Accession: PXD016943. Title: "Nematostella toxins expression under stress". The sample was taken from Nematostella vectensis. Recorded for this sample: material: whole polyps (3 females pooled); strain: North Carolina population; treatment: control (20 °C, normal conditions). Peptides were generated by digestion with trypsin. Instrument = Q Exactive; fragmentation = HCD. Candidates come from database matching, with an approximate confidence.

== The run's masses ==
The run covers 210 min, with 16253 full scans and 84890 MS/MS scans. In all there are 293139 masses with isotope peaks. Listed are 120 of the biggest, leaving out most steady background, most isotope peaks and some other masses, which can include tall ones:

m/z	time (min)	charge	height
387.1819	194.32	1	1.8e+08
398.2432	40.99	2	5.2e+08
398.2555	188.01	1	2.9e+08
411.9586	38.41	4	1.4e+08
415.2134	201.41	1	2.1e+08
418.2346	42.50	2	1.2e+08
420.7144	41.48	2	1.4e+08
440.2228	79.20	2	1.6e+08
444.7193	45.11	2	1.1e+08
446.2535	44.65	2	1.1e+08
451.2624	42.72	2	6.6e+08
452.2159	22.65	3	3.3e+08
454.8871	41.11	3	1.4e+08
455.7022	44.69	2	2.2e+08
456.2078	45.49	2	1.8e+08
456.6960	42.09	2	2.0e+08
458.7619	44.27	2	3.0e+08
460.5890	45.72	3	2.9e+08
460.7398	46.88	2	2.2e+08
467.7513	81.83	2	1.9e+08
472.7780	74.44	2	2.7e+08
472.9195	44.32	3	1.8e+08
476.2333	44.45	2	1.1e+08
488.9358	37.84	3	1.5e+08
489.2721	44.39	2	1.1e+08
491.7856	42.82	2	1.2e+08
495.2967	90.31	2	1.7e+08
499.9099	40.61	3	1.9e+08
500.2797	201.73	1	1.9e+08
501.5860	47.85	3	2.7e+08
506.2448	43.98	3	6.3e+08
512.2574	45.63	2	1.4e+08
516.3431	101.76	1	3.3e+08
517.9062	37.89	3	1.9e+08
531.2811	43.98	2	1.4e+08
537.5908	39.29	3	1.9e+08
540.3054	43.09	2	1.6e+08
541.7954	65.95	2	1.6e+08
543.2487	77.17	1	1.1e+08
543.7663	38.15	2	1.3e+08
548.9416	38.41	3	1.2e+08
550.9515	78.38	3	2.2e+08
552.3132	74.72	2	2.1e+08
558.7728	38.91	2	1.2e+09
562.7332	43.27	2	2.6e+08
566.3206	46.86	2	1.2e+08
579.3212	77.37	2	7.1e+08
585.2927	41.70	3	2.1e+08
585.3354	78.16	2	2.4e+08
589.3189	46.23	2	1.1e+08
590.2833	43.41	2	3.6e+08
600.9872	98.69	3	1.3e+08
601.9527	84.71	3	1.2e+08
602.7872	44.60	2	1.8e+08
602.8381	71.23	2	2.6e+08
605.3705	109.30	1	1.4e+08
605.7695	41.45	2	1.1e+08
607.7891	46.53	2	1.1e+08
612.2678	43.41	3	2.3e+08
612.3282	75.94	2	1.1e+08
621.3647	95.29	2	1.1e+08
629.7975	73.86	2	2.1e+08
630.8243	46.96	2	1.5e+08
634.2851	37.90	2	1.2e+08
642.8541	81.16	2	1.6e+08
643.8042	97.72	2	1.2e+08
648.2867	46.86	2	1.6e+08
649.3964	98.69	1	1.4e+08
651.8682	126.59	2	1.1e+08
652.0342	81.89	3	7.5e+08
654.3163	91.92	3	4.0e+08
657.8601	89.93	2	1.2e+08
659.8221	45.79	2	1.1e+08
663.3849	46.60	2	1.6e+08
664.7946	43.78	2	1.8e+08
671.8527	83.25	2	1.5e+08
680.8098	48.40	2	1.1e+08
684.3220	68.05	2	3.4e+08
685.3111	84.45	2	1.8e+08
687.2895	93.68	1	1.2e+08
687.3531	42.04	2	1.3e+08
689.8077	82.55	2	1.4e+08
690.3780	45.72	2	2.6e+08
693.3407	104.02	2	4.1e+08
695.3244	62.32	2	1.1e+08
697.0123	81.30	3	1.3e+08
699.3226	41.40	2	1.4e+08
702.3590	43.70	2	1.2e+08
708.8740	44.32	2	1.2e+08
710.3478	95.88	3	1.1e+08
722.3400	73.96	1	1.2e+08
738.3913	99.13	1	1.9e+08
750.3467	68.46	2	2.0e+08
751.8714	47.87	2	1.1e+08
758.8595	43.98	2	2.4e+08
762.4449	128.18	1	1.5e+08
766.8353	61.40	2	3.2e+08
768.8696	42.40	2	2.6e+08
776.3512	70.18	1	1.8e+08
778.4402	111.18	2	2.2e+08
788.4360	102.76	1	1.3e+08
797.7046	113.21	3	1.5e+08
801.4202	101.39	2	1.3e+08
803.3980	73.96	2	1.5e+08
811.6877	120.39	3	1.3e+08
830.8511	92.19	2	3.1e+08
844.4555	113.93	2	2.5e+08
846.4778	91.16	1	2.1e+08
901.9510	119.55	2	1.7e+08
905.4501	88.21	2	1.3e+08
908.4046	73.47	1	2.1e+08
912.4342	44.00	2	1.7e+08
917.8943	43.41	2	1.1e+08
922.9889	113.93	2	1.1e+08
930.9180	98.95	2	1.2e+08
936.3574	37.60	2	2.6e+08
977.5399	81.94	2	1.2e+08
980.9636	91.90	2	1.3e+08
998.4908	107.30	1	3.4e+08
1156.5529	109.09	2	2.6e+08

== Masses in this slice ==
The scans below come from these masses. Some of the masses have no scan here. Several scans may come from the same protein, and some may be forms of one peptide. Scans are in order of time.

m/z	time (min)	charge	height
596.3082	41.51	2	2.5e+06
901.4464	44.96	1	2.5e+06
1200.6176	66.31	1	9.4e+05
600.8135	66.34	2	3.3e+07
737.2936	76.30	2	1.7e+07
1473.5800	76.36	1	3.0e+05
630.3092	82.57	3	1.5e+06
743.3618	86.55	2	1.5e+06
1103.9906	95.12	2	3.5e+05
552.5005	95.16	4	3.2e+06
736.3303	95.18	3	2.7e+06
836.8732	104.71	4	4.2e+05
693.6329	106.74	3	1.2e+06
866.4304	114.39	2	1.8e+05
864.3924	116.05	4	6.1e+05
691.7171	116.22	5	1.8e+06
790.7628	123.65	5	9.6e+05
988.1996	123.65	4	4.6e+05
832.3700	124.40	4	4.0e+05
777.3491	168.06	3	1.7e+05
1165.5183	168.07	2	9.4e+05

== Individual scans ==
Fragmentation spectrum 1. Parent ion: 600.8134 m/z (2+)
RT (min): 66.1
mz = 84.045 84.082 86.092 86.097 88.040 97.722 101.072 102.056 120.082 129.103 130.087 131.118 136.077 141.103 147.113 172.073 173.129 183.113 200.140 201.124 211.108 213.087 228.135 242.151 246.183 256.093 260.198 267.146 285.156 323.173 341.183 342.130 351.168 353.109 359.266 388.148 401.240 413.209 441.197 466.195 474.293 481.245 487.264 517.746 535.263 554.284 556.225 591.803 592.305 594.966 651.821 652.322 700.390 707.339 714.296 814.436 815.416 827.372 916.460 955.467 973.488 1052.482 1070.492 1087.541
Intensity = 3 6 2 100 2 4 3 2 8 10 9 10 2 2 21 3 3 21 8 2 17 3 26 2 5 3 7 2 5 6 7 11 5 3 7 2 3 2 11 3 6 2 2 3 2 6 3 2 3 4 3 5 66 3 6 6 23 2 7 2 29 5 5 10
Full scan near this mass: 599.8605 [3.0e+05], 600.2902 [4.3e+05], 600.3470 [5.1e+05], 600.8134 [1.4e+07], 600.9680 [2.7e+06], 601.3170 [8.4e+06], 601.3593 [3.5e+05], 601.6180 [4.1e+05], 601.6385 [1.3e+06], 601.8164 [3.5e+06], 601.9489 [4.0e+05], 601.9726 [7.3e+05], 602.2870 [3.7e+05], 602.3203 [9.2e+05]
Match: LNGTDPEDVIK (99%)
Source protein: EF-hand domain-containing protein (NEMVEDRAFT_v1g163008, A7RUX1)
What each peak is:
ion	m/z
immonium L/I	86.097
y6	700.390
y9	973.488
b2	228.135
y7	815.416
y1	147.113
b2-NH3	211.108
int(PEDV)	441.197
int(DPE)	342.130
y1-H2O	129.103
y1-NH3	130.087
a2	200.140
y3	359.266
y2	260.198
y8	916.460
y4	474.293
immonium K-NH3	84.082
int(PEDVI)	554.284
b3	285.156
int(NG)	172.073
immonium E-H2O	84.045
int(DP)	213.087
precursor-H2O 2+ iso1	592.305
immonium D	88.040
b3-H2O	267.146
int(NGTD)	388.148
immonium E	102.056
y10-H2O 2+	535.263
precursor-H2O 2+	591.803

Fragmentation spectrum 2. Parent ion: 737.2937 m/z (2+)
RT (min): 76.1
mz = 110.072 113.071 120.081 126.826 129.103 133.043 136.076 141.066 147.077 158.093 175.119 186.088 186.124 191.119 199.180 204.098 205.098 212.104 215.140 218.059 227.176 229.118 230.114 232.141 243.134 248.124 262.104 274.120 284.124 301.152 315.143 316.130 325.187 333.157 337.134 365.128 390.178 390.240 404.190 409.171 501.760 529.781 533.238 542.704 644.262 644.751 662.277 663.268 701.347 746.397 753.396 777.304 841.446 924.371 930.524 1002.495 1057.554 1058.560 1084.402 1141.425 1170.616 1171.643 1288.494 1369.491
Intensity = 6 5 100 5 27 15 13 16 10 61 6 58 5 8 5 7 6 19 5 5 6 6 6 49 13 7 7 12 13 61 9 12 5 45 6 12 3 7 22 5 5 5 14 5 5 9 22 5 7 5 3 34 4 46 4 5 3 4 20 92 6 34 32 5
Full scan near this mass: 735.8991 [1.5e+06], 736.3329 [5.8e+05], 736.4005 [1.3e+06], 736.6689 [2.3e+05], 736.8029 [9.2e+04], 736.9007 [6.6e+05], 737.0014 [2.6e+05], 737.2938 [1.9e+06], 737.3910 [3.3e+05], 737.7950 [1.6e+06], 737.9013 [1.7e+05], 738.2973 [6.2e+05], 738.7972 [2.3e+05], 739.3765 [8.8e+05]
Match: NAFGC[Carbamidomethyl]FDEEGDGR (99%)
Source protein: EF-hand domain-containing protein (NEMVEDRAFT_v1g163008, A7RUX1)
What each peak is:
ion	m/z
immonium F	120.081
y10	1141.425
a2	158.093
b2	186.088
y2	232.141
y8	924.371
b3	333.157
y7	777.304
y11	1288.494
y6	662.277
y4	404.190
y9	1084.402
immonium C(cam)	133.043
y5	533.238
b3-NH3	316.130
int(FGC[Carbamidomethyl])	365.128
b3-H2O	315.143
y11 2+	644.751
int(FG)	205.098
y1	175.119
y9 2+	542.704
y6-H2O	644.262
int(GC[Carbamidomethyl])	218.059
b4	390.178

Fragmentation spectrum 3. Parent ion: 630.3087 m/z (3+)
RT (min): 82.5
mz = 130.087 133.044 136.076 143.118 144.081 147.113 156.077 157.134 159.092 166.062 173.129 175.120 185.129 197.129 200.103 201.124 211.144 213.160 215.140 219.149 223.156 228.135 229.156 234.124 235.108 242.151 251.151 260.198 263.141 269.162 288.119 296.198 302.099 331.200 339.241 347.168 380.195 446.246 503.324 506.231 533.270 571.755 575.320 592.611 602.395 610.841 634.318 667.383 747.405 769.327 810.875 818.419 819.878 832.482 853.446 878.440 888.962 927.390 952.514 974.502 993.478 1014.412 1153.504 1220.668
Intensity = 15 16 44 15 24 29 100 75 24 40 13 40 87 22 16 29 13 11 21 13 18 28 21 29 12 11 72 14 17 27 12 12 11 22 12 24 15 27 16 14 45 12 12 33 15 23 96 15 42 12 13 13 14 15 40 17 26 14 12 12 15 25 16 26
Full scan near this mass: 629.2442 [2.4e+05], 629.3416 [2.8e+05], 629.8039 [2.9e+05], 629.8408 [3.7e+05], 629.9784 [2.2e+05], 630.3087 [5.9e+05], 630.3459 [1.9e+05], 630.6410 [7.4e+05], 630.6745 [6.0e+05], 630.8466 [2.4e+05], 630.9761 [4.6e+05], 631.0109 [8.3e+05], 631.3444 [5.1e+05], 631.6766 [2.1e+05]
Match: IHEDKLC[Carbamidomethyl]DMLTSVGDR (99%)
Source protein: EF-hand domain-containing protein (NEMVEDRAFT_v1g163008, A7RUX1)
What each peak is:
ion	m/z
y6	634.318
b2	251.151
y5	533.270
y7	747.405
y1	175.120
y15 3+	592.611
y3	347.168
a2	223.156
y8	878.440
immonium C(cam)	133.044
y10	1153.504
b3	380.195
y9	993.478
y14 2+	819.878
b8 2+	506.231
y14-H2O 2+	810.875
b9 2+	571.755

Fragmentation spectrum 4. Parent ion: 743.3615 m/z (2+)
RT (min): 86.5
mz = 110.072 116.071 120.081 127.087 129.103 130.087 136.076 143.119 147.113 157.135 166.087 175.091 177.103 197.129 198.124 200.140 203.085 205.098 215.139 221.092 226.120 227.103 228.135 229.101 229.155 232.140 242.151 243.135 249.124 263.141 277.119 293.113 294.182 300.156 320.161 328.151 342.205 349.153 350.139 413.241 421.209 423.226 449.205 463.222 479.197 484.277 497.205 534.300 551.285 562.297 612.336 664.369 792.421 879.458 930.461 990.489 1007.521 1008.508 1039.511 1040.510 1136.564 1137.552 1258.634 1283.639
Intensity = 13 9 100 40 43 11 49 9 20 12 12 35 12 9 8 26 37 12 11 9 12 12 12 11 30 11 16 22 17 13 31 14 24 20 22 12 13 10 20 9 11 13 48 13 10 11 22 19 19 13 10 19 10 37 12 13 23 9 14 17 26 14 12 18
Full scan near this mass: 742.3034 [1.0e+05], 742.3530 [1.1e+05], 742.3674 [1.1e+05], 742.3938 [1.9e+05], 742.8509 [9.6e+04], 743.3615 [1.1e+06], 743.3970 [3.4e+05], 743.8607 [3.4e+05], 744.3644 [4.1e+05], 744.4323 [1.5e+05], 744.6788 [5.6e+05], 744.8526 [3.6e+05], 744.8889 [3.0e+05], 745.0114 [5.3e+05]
Match: AMFDQTQIQEFK (98%)
Source protein: EF-hand domain-containing protein (NEMVEDRAFT_v1g163008, A7RUX1)
What each peak is:
ion	m/z
immonium F	120.081
y1-H2O	129.103
b2	203.085
a2	175.091
y9	1136.564
y2	294.182
y1	147.113
y4	551.285
y5	664.369
y10	1283.639
y3	423.226
y1-NH3	130.087
y6	792.421

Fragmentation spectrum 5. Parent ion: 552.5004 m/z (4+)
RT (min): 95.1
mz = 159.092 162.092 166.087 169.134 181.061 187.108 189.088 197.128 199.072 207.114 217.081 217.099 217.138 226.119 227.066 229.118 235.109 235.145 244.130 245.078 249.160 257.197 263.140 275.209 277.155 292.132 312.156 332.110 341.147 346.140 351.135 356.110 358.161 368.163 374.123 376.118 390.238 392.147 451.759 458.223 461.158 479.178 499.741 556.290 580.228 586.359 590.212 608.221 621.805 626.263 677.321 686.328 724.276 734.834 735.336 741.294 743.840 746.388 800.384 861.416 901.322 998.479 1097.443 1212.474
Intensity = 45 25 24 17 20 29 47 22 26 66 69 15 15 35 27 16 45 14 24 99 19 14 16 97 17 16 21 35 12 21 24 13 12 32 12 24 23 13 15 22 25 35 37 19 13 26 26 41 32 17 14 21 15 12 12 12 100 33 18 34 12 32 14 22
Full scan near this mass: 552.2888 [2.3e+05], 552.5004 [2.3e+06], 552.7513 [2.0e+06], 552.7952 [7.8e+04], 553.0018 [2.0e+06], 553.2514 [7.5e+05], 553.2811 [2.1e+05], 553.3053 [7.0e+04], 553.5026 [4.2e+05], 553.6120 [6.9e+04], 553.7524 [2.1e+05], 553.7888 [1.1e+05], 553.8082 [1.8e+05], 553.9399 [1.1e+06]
Match: FSEDEIDEMLHDC[Carbamidomethyl]PVDKK (99%)
Source protein: EF-hand domain-containing protein (NEMVEDRAFT_v1g163008, A7RUX1)
What each peak is:
ion	m/z
y12 2+	743.840
int(ED)	245.078
y2	275.209
int(SE)	217.081
a2	207.114
int(SE-CO)	189.088
b2	235.109
b5	608.221
y8 2+	499.741
int(SED)	332.110
b4	479.178
y7	861.416
y6	746.388
y8	998.479
y10 2+	621.805
y3-NH3 2+	187.108
int(ED-H2O)	227.066
b5-H2O	590.212
y5	586.359
int(SE-H2O)	199.072
int(DEM)	376.118
int(DK)	244.130
y3	390.238
int(PV)	197.128
int(PVD)	312.156
y11 2+	686.328
b3-H2O	346.140
y9 2+	556.290
y13 2+	800.384
int(PV-CO)	169.134
int(ID)	229.118
b2-H2O	217.099
y2-H2O	257.197
y11-H2O 2+	677.321
a5	580.228
int(EDE-H2O)	356.110
int(DEI)	358.161
y12-NH3 2+	735.336
y12-H2O 2+	734.834
int(EDE)	374.123

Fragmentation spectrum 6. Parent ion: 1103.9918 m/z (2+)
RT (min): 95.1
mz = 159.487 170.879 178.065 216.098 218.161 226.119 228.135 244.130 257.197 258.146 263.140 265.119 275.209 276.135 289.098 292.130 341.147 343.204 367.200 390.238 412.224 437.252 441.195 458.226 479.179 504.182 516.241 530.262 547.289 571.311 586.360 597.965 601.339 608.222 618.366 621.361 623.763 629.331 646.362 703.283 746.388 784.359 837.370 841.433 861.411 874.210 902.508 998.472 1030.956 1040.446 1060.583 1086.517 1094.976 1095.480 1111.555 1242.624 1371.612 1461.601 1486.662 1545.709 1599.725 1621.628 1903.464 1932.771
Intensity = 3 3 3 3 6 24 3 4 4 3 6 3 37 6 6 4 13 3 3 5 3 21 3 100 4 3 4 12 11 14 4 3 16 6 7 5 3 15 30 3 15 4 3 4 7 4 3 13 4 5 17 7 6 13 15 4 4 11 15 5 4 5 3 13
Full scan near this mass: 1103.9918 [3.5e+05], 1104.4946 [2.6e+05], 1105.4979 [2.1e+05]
Same neutral mass as scan 5, in a different charge state and at about the same time. The peaks in common include that scan's b4, b5, y2, y3, y5, y6, y7 and y8.
Match: FSEDEIDEMLHDC[Carbamidomethyl]PVDKK (99%)
Source protein: EF-hand domain-containing protein (NEMVEDRAFT_v1g163008, A7RUX1)
What each peak is:
ion	m/z
y2	275.209
y12	1486.662
y9	1111.555
y6	746.388
precursor-NH3 2+	1095.480
b16	1932.771
y8	998.472
b12	1461.601
y7	861.411
b5	608.222
precursor-H2O 2+	1094.976
y3	390.238
b13	1621.628
y5	586.360
y2-H2O	257.197
y13	1599.725
b4	479.179
b6-H2O	703.283

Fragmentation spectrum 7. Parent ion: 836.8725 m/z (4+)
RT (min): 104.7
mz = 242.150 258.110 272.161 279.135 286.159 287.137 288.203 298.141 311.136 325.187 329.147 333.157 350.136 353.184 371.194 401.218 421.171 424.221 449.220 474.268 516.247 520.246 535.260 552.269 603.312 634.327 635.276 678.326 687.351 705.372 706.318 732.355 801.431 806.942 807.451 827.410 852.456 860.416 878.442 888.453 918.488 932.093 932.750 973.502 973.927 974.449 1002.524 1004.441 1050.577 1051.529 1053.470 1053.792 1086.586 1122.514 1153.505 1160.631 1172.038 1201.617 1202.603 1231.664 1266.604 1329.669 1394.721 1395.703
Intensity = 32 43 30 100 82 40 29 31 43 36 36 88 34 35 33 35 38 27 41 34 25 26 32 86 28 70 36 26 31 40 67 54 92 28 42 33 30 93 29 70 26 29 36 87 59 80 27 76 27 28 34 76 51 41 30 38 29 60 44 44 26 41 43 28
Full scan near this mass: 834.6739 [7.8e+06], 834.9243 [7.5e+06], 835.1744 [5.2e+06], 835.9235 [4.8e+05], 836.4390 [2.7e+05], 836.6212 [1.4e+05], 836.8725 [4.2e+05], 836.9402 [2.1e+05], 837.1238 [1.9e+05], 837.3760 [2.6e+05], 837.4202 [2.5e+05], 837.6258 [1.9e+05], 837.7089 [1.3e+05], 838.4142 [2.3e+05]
Match: NAFGC[Carbamidomethyl]FDEEGDGRIHEDKLC[Carbamidomethyl]DMLTSVGDR with an M+1 precursor (85%)
Source protein: EF-hand domain-containing protein (NEMVEDRAFT_v1g163008, A7RUX1)
What each peak is:
ion	m/z
y8-H2O	860.416
b3	333.157
y26 3+	1004.441
y6	634.327
y27 3+	1053.470
y10	1153.505
y24 3+	932.093
y8	878.442
y18 2+	1051.529
y11	1266.604
y5-NH3	516.247

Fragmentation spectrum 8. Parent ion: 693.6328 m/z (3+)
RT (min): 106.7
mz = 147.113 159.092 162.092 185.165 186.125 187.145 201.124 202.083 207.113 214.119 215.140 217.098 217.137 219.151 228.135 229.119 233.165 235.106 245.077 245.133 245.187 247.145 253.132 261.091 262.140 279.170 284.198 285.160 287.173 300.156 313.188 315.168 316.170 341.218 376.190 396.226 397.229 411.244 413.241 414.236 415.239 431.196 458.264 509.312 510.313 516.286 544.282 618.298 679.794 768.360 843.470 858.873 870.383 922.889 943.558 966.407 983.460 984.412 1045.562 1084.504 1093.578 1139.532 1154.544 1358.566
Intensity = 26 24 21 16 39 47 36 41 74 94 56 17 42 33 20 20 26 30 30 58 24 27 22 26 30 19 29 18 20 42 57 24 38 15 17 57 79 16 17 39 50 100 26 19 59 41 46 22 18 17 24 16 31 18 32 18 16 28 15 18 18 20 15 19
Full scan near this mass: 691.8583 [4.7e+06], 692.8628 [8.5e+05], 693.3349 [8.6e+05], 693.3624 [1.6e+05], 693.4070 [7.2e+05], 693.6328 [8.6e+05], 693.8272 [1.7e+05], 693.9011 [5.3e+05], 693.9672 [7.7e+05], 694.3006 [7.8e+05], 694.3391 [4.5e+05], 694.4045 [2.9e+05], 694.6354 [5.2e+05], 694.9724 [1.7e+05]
Against scan 6, the neutral mass is about 128.09 Da lighter. Moved by the same mass: that scan's y2 to 147.113 (y1 here), y3 to 262.140 (y2 here), y5 to 458.264 (y4 here), y6 to 618.298 (y5 here), y8 to 870.383 (y7 here).
Match: FSEDEIDEMLHDC[Carbamidomethyl]PVDK (99%)
Source protein: EF-hand domain-containing protein (NEMVEDRAFT_v1g163008, A7RUX1)
What each peak is:
ion	m/z
a2	207.113
y7	870.383
b2	235.106
y2	262.140
y4	458.264
y1	147.113
y5	618.298
y11	1358.566
y11 2+	679.794
y16 2+	966.407
y15 2+	922.889
b2-H2O	217.098
y8	983.460

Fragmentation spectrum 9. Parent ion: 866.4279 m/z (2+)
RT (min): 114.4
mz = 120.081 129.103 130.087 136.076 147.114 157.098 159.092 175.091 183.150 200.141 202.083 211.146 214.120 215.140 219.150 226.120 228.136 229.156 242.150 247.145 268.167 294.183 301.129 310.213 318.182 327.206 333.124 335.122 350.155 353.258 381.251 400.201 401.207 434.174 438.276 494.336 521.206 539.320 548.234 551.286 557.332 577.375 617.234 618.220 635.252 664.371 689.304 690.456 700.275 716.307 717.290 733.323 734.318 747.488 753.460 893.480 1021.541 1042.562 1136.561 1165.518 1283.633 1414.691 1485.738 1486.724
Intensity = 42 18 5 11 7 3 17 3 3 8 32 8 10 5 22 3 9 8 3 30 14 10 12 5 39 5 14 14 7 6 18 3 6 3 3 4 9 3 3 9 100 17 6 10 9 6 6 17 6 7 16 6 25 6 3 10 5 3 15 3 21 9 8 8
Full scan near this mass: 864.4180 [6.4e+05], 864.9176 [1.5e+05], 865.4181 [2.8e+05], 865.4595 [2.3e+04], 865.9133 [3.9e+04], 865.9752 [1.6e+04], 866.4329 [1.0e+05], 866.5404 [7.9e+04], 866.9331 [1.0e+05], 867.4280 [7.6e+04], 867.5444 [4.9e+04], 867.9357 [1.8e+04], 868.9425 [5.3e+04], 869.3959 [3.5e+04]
Compared with scan 4, the neutral mass is about 246.13 Da heavier. Shared peaks include that scan's y1, y2, y4, y5, y9 and y10.
Match: VFAMFDQTQIQEFK (99%)
Source protein: EF-hand domain-containing protein (NEMVEDRAFT_v1g163008, A7RUX1)
What each peak is:
ion	m/z
immonium F	120.081
b3	318.182
b2	247.145
a2	219.150
y10	1283.633
y1-H2O	129.103
y9	1136.561
y2	294.183
y7	893.480
y11	1414.691
y4	551.286
y1	147.114
int(FAM)	350.155
y5	664.371
y1-NH3	130.087
y8	1021.541

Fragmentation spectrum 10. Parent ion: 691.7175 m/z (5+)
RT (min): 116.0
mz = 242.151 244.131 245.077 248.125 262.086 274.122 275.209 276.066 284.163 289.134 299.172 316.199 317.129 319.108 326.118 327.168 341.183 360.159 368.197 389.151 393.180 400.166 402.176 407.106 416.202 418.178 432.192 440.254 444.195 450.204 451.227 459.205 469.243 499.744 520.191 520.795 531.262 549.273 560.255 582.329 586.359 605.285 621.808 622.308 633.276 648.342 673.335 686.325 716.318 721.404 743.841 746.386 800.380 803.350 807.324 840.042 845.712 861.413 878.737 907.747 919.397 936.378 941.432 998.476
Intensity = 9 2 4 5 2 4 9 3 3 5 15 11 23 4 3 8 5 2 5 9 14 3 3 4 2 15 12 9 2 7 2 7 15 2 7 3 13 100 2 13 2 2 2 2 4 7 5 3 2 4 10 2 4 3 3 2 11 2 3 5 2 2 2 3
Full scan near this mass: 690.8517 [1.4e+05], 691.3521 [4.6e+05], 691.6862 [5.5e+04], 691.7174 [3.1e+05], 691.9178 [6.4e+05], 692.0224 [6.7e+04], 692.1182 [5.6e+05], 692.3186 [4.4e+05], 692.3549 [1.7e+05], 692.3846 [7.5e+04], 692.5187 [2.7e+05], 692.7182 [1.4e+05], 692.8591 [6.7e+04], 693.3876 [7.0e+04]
Against scan 5, the neutral mass is about 1247.58 Da heavier. Shared peaks include that scan's y6, y7, y8, y8 2+, y10 2+, y11 2+, y12 2+ and y13 2+.
Match: LC[Carbamidomethyl]DMLTSVGDRFSEDEIDEMLHDC[Carbamidomethyl]PVDKK (99%)
Source protein: EF-hand domain-containing protein (NEMVEDRAFT_v1g163008, A7RUX1)
What each peak is:
ion	m/z
y21 3+	845.712
y12 2+	743.841
int(PVDK)	440.254
y2	275.209
b3	389.151
b4	520.191
y23 3+	907.747
b2	274.122
b5	633.276
y13 2+	800.380
int(C[Carbamidomethyl]DM)	407.106
y8	998.476
y11 2+	686.325
b7-H2O	803.350
y22 3+	878.737
y6	746.386
y24 3+	941.432
y5	586.359
int(SVG)	244.131
b16-H2O 2+	919.397
y8 2+	499.744
b6-H2O	716.318
y10 2+ iso1	622.308
y7	861.413
int(DML)	360.159
y10 2+	621.808
a5	605.285

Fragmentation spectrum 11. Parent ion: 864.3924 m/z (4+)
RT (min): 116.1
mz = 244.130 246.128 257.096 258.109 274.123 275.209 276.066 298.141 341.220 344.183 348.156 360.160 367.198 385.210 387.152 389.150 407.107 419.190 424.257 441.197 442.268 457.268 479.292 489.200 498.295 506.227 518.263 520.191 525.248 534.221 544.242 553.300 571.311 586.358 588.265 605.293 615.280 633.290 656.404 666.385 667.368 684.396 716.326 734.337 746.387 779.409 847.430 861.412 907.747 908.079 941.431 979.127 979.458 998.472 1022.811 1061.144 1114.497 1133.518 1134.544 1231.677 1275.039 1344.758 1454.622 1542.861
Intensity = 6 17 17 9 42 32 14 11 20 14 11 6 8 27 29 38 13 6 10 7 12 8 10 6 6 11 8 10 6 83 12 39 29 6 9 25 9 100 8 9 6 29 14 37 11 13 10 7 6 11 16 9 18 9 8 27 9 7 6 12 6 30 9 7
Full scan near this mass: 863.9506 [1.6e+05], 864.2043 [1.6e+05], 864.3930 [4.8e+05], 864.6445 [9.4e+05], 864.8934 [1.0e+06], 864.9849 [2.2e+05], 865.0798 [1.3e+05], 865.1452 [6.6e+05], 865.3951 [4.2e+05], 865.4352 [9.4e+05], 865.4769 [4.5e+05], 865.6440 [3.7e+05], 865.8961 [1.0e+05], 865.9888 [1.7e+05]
Same neutral mass as scan 10, at another charge and at about the same time. Recurring here: that scan's b4, y2, y5, y6, y7, y8, y23 3+ and y24 3+.
Match: LC[Carbamidomethyl]DMLTSVGDRFSEDEIDEMLHDC[Carbamidomethyl]PVDKK (90%)
Source protein: EF-hand domain-containing protein (NEMVEDRAFT_v1g163008, A7RUX1)
What each peak is:
ion	m/z
b2	274.123
b3	389.150
y2	275.209
y27 3+	1061.144
y25 3+ iso1	979.458
a2	246.128
y24 3+	941.431
int(C[Carbamidomethyl]DM)	407.107
y23 3+ iso1	908.079
y6	746.387
b4	520.191
y8	998.472
y15 3+	615.280
y25 3+	979.127
y28 3+	1114.497
y26 3+	1022.811
y7	861.412
int(SVG)	244.130
int(DML)	360.160
y23 3+	907.747
int(IDEM)	489.200
y5	586.358

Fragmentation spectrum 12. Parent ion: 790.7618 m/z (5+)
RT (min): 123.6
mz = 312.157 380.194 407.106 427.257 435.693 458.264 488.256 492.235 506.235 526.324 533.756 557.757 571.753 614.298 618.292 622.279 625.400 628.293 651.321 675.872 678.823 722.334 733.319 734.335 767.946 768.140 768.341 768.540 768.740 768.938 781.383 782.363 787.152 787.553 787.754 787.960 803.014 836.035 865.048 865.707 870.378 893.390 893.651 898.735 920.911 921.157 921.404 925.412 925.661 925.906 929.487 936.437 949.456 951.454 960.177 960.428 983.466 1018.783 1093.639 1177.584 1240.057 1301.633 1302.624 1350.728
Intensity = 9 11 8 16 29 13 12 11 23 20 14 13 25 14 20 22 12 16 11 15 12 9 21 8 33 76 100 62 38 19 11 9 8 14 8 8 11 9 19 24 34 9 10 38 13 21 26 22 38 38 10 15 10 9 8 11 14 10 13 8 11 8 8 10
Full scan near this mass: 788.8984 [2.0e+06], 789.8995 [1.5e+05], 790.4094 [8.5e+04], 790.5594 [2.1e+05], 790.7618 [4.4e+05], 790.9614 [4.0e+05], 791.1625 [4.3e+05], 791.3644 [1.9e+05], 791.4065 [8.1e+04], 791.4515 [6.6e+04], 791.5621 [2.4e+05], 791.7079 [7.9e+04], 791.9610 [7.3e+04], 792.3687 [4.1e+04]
Match: IHEDKLC[Carbamidomethyl]DMLTSVGDRFSEDEIDEMLHDC[Carbamidomethyl]PVDK with an M+1 precursor (90%)
Source protein: EF-hand domain-containing protein (NEMVEDRAFT_v1g163008, A7RUX1)
What each peak is:
ion	m/z
y23 3+	898.735
y7	870.378
y7 2+	435.693
b9 2+	571.753
b8 2+	506.235
y10 2+	622.279
y6	733.319
y5	618.292
y22 3+	865.048
b10 2+	628.293
y24 3+	936.437
y8	983.466
y9 2+	557.757
y4	458.264
b11 2+	678.823
y20 3+	803.014
b3	380.194
y8 2+	492.235
y21 3+	836.035
b5 2+	312.157
b12 2+	722.334
precursor-NH3 5+	787.152
int(C[Carbamidomethyl]DM)	407.106

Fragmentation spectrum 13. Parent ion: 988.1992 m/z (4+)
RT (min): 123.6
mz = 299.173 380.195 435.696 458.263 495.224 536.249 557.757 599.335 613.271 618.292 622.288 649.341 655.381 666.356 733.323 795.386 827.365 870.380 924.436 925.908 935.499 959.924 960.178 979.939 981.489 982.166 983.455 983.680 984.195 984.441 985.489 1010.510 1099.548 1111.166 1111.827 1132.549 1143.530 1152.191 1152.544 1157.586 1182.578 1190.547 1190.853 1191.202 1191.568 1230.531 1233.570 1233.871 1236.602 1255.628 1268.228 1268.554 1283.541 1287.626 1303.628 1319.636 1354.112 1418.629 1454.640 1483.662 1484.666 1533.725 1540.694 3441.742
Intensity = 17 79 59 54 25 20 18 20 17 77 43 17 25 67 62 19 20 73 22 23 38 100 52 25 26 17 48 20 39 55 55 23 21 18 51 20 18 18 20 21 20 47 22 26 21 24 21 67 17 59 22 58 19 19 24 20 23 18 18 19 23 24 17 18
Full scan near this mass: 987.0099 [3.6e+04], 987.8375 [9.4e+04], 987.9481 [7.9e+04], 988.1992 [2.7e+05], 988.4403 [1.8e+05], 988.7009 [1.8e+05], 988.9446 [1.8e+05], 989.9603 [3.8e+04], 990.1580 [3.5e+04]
Match: IHEDKLC[Carbamidomethyl]DMLTSVGDRFSEDEIDEMLHDC[Carbamidomethyl]PVDK with an M+1 precursor (90%)
Source protein: EF-hand domain-containing protein (NEMVEDRAFT_v1g163008, A7RUX1)
What each peak is:
ion	m/z
b3	380.195
y5	618.292
y7	870.380
y6	733.323
y7 2+	435.696
b32 3+ iso1	1268.554
y4	458.263
y8	983.455
y30 3+	1190.547
y10 2+	622.288
b4	495.224
b32 3+	1268.228
precursor-NH3 4+	983.680
b25 2+	1483.662
y29 3+	1152.191
y12-NH3	1454.640
y9 2+	557.757
b28 3+	1111.166
y10-H2O 2+	613.271

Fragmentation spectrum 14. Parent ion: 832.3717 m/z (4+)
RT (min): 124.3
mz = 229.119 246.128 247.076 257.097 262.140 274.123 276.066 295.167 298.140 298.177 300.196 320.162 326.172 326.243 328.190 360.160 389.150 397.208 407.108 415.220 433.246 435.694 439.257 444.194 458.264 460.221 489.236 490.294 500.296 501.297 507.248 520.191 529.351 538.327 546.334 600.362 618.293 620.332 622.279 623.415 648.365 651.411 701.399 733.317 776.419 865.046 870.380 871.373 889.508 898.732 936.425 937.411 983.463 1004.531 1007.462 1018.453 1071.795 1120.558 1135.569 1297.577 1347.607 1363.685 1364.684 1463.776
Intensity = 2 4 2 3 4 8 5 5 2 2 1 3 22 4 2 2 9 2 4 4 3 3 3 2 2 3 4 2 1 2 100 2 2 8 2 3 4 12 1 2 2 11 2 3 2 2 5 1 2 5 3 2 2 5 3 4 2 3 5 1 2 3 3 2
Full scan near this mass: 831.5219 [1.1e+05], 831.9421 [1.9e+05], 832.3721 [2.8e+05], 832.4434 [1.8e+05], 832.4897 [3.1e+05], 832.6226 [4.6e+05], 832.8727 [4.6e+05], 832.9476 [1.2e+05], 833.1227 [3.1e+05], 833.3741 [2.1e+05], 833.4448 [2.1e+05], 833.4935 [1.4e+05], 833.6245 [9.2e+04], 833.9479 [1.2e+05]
Against scan 11, the neutral mass is about 128.08 Da lighter. Shared peaks include that scan's b2, b3 and b4. Shifted by that mass, divided by the ion's charge: scan 11's y5 to 458.264 (y4 here), y6 to 618.293 (y5 here), y7 to 733.317 (y6 here), y8 to 870.380 (y7 here), y23 3+ to 865.046 (y22 3+ here).
Match: LC[Carbamidomethyl]DMLTSVGDRFSEDEIDEMLHDC[Carbamidomethyl]PVDK (90%)
Source protein: EF-hand domain-containing protein (NEMVEDRAFT_v1g163008, A7RUX1)
What each peak is:
ion	m/z
b3	389.150
b2	274.123
y7	870.380
y23 3+	898.732
y26 3+	1018.453
a2	246.128
y2	262.140
int(C[Carbamidomethyl]DM)	407.108
y5	618.293
y24 3+	936.425
y7 2+	435.694
y6	733.317
y4	458.264
b4	520.191
y8	983.463
y22 3+	865.046
y27 3+	1071.795
int(DML)	360.160
y23 2+	1347.607
y10 2+	622.279
b22 2+	1297.577

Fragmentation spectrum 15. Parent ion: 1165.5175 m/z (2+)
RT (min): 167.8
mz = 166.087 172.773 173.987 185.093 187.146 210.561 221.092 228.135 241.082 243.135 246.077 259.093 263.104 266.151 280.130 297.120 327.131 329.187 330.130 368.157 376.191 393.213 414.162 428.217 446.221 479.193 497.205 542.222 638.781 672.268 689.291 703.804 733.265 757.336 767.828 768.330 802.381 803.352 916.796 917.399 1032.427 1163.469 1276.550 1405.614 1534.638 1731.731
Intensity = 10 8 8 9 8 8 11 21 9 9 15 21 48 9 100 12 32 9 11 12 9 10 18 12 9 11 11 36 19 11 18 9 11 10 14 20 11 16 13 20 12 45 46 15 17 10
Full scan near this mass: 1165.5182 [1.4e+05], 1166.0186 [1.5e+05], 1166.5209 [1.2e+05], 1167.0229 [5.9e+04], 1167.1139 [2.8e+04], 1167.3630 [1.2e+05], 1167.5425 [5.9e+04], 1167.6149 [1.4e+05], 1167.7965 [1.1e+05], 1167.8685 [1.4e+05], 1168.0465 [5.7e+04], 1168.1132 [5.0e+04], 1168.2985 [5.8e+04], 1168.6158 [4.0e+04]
Match: SPNDQFLDDMIEEASGSTINF (99%)
Source protein: EF-hand domain-containing protein (NEMVEDRAFT_v1g163008, A7RUX1)
What each peak is:
ion	m/z
y2	280.130
y2-NH3	263.104
b11	1276.550
b10	1163.469
b5	542.222
int(PND)	327.131
int(IN)	228.135
int(EE)	259.093
b8	917.399
b6	689.291
b4	414.162
b13	1534.638
b9	1032.427
b7	802.381
int(EEA)	330.130
b6-NH3	672.268
y3	393.213
y1	166.087
b16-H2O	1731.731
b2	185.093
int(EE-H2O)	241.082
int(IE)	243.135
y3-NH3	376.191

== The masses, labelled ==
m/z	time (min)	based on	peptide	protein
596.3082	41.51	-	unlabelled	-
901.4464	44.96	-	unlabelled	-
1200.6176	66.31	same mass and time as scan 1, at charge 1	LNGTDPEDVIK	EF-hand domain-containing protein (A7RUX1)
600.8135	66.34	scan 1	LNGTDPEDVIK	EF-hand domain-containing protein (A7RUX1)
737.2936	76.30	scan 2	NAFGC[Carbamidomethyl]FDEEGDGR	EF-hand domain-containing protein (A7RUX1)
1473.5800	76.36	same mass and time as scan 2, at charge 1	NAFGC[Carbamidomethyl]FDEEGDGR	EF-hand domain-containing protein (A7RUX1)
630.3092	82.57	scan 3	IHEDKLC[Carbamidomethyl]DMLTSVGDR	EF-hand domain-containing protein (A7RUX1)
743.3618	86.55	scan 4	AMFDQTQIQEFK	EF-hand domain-containing protein (A7RUX1)
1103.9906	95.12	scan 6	FSEDEIDEMLHDC[Carbamidomethyl]PVDKK	EF-hand domain-containing protein (A7RUX1)
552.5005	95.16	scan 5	FSEDEIDEMLHDC[Carbamidomethyl]PVDKK	EF-hand domain-containing protein (A7RUX1)
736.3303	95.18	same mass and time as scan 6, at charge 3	FSEDEIDEMLHDC[Carbamidomethyl]PVDKK	EF-hand domain-containing protein (A7RUX1)
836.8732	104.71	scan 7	NAFGC[Carbamidomethyl]FDEEGDGRIHEDKLC[Carbamidomethyl]DMLTSVGDR with an M+1 precursor	EF-hand domain-containing protein (A7RUX1)
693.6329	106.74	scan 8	FSEDEIDEMLHDC[Carbamidomethyl]PVDK	EF-hand domain-containing protein (A7RUX1)
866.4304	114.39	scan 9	VFAMFDQTQIQEFK	EF-hand domain-containing protein (A7RUX1)
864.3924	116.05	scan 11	LC[Carbamidomethyl]DMLTSVGDRFSEDEIDEMLHDC[Carbamidomethyl]PVDKK	EF-hand domain-containing protein (A7RUX1)
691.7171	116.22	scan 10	LC[Carbamidomethyl]DMLTSVGDRFSEDEIDEMLHDC[Carbamidomethyl]PVDKK	EF-hand domain-containing protein (A7RUX1)
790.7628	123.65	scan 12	IHEDKLC[Carbamidomethyl]DMLTSVGDRFSEDEIDEMLHDC[Carbamidomethyl]PVDK with an M+1 precursor	EF-hand domain-containing protein (A7RUX1)
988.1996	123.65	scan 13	IHEDKLC[Carbamidomethyl]DMLTSVGDRFSEDEIDEMLHDC[Carbamidomethyl]PVDK with an M+1 precursor	EF-hand domain-containing protein (A7RUX1)
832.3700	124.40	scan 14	LC[Carbamidomethyl]DMLTSVGDRFSEDEIDEMLHDC[Carbamidomethyl]PVDK	EF-hand domain-containing protein (A7RUX1)
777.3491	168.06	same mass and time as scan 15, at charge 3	SPNDQFLDDMIEEASGSTINF	EF-hand domain-containing protein (A7RUX1)
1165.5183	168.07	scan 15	SPNDQFLDDMIEEASGSTINF	EF-hand domain-containing protein (A7RUX1)

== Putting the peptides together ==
- Scans 1, 2, 3, 4, 5, 6, 7, 8, 9, 10, 11, 12, 13, 14 and 15: 12 peptides of EF-hand domain-containing protein (NEMVEDRAFT_v1g163008, A7RUX1). These scans cover residues 21-34, 63-83 and 94-151 of its 172 residues.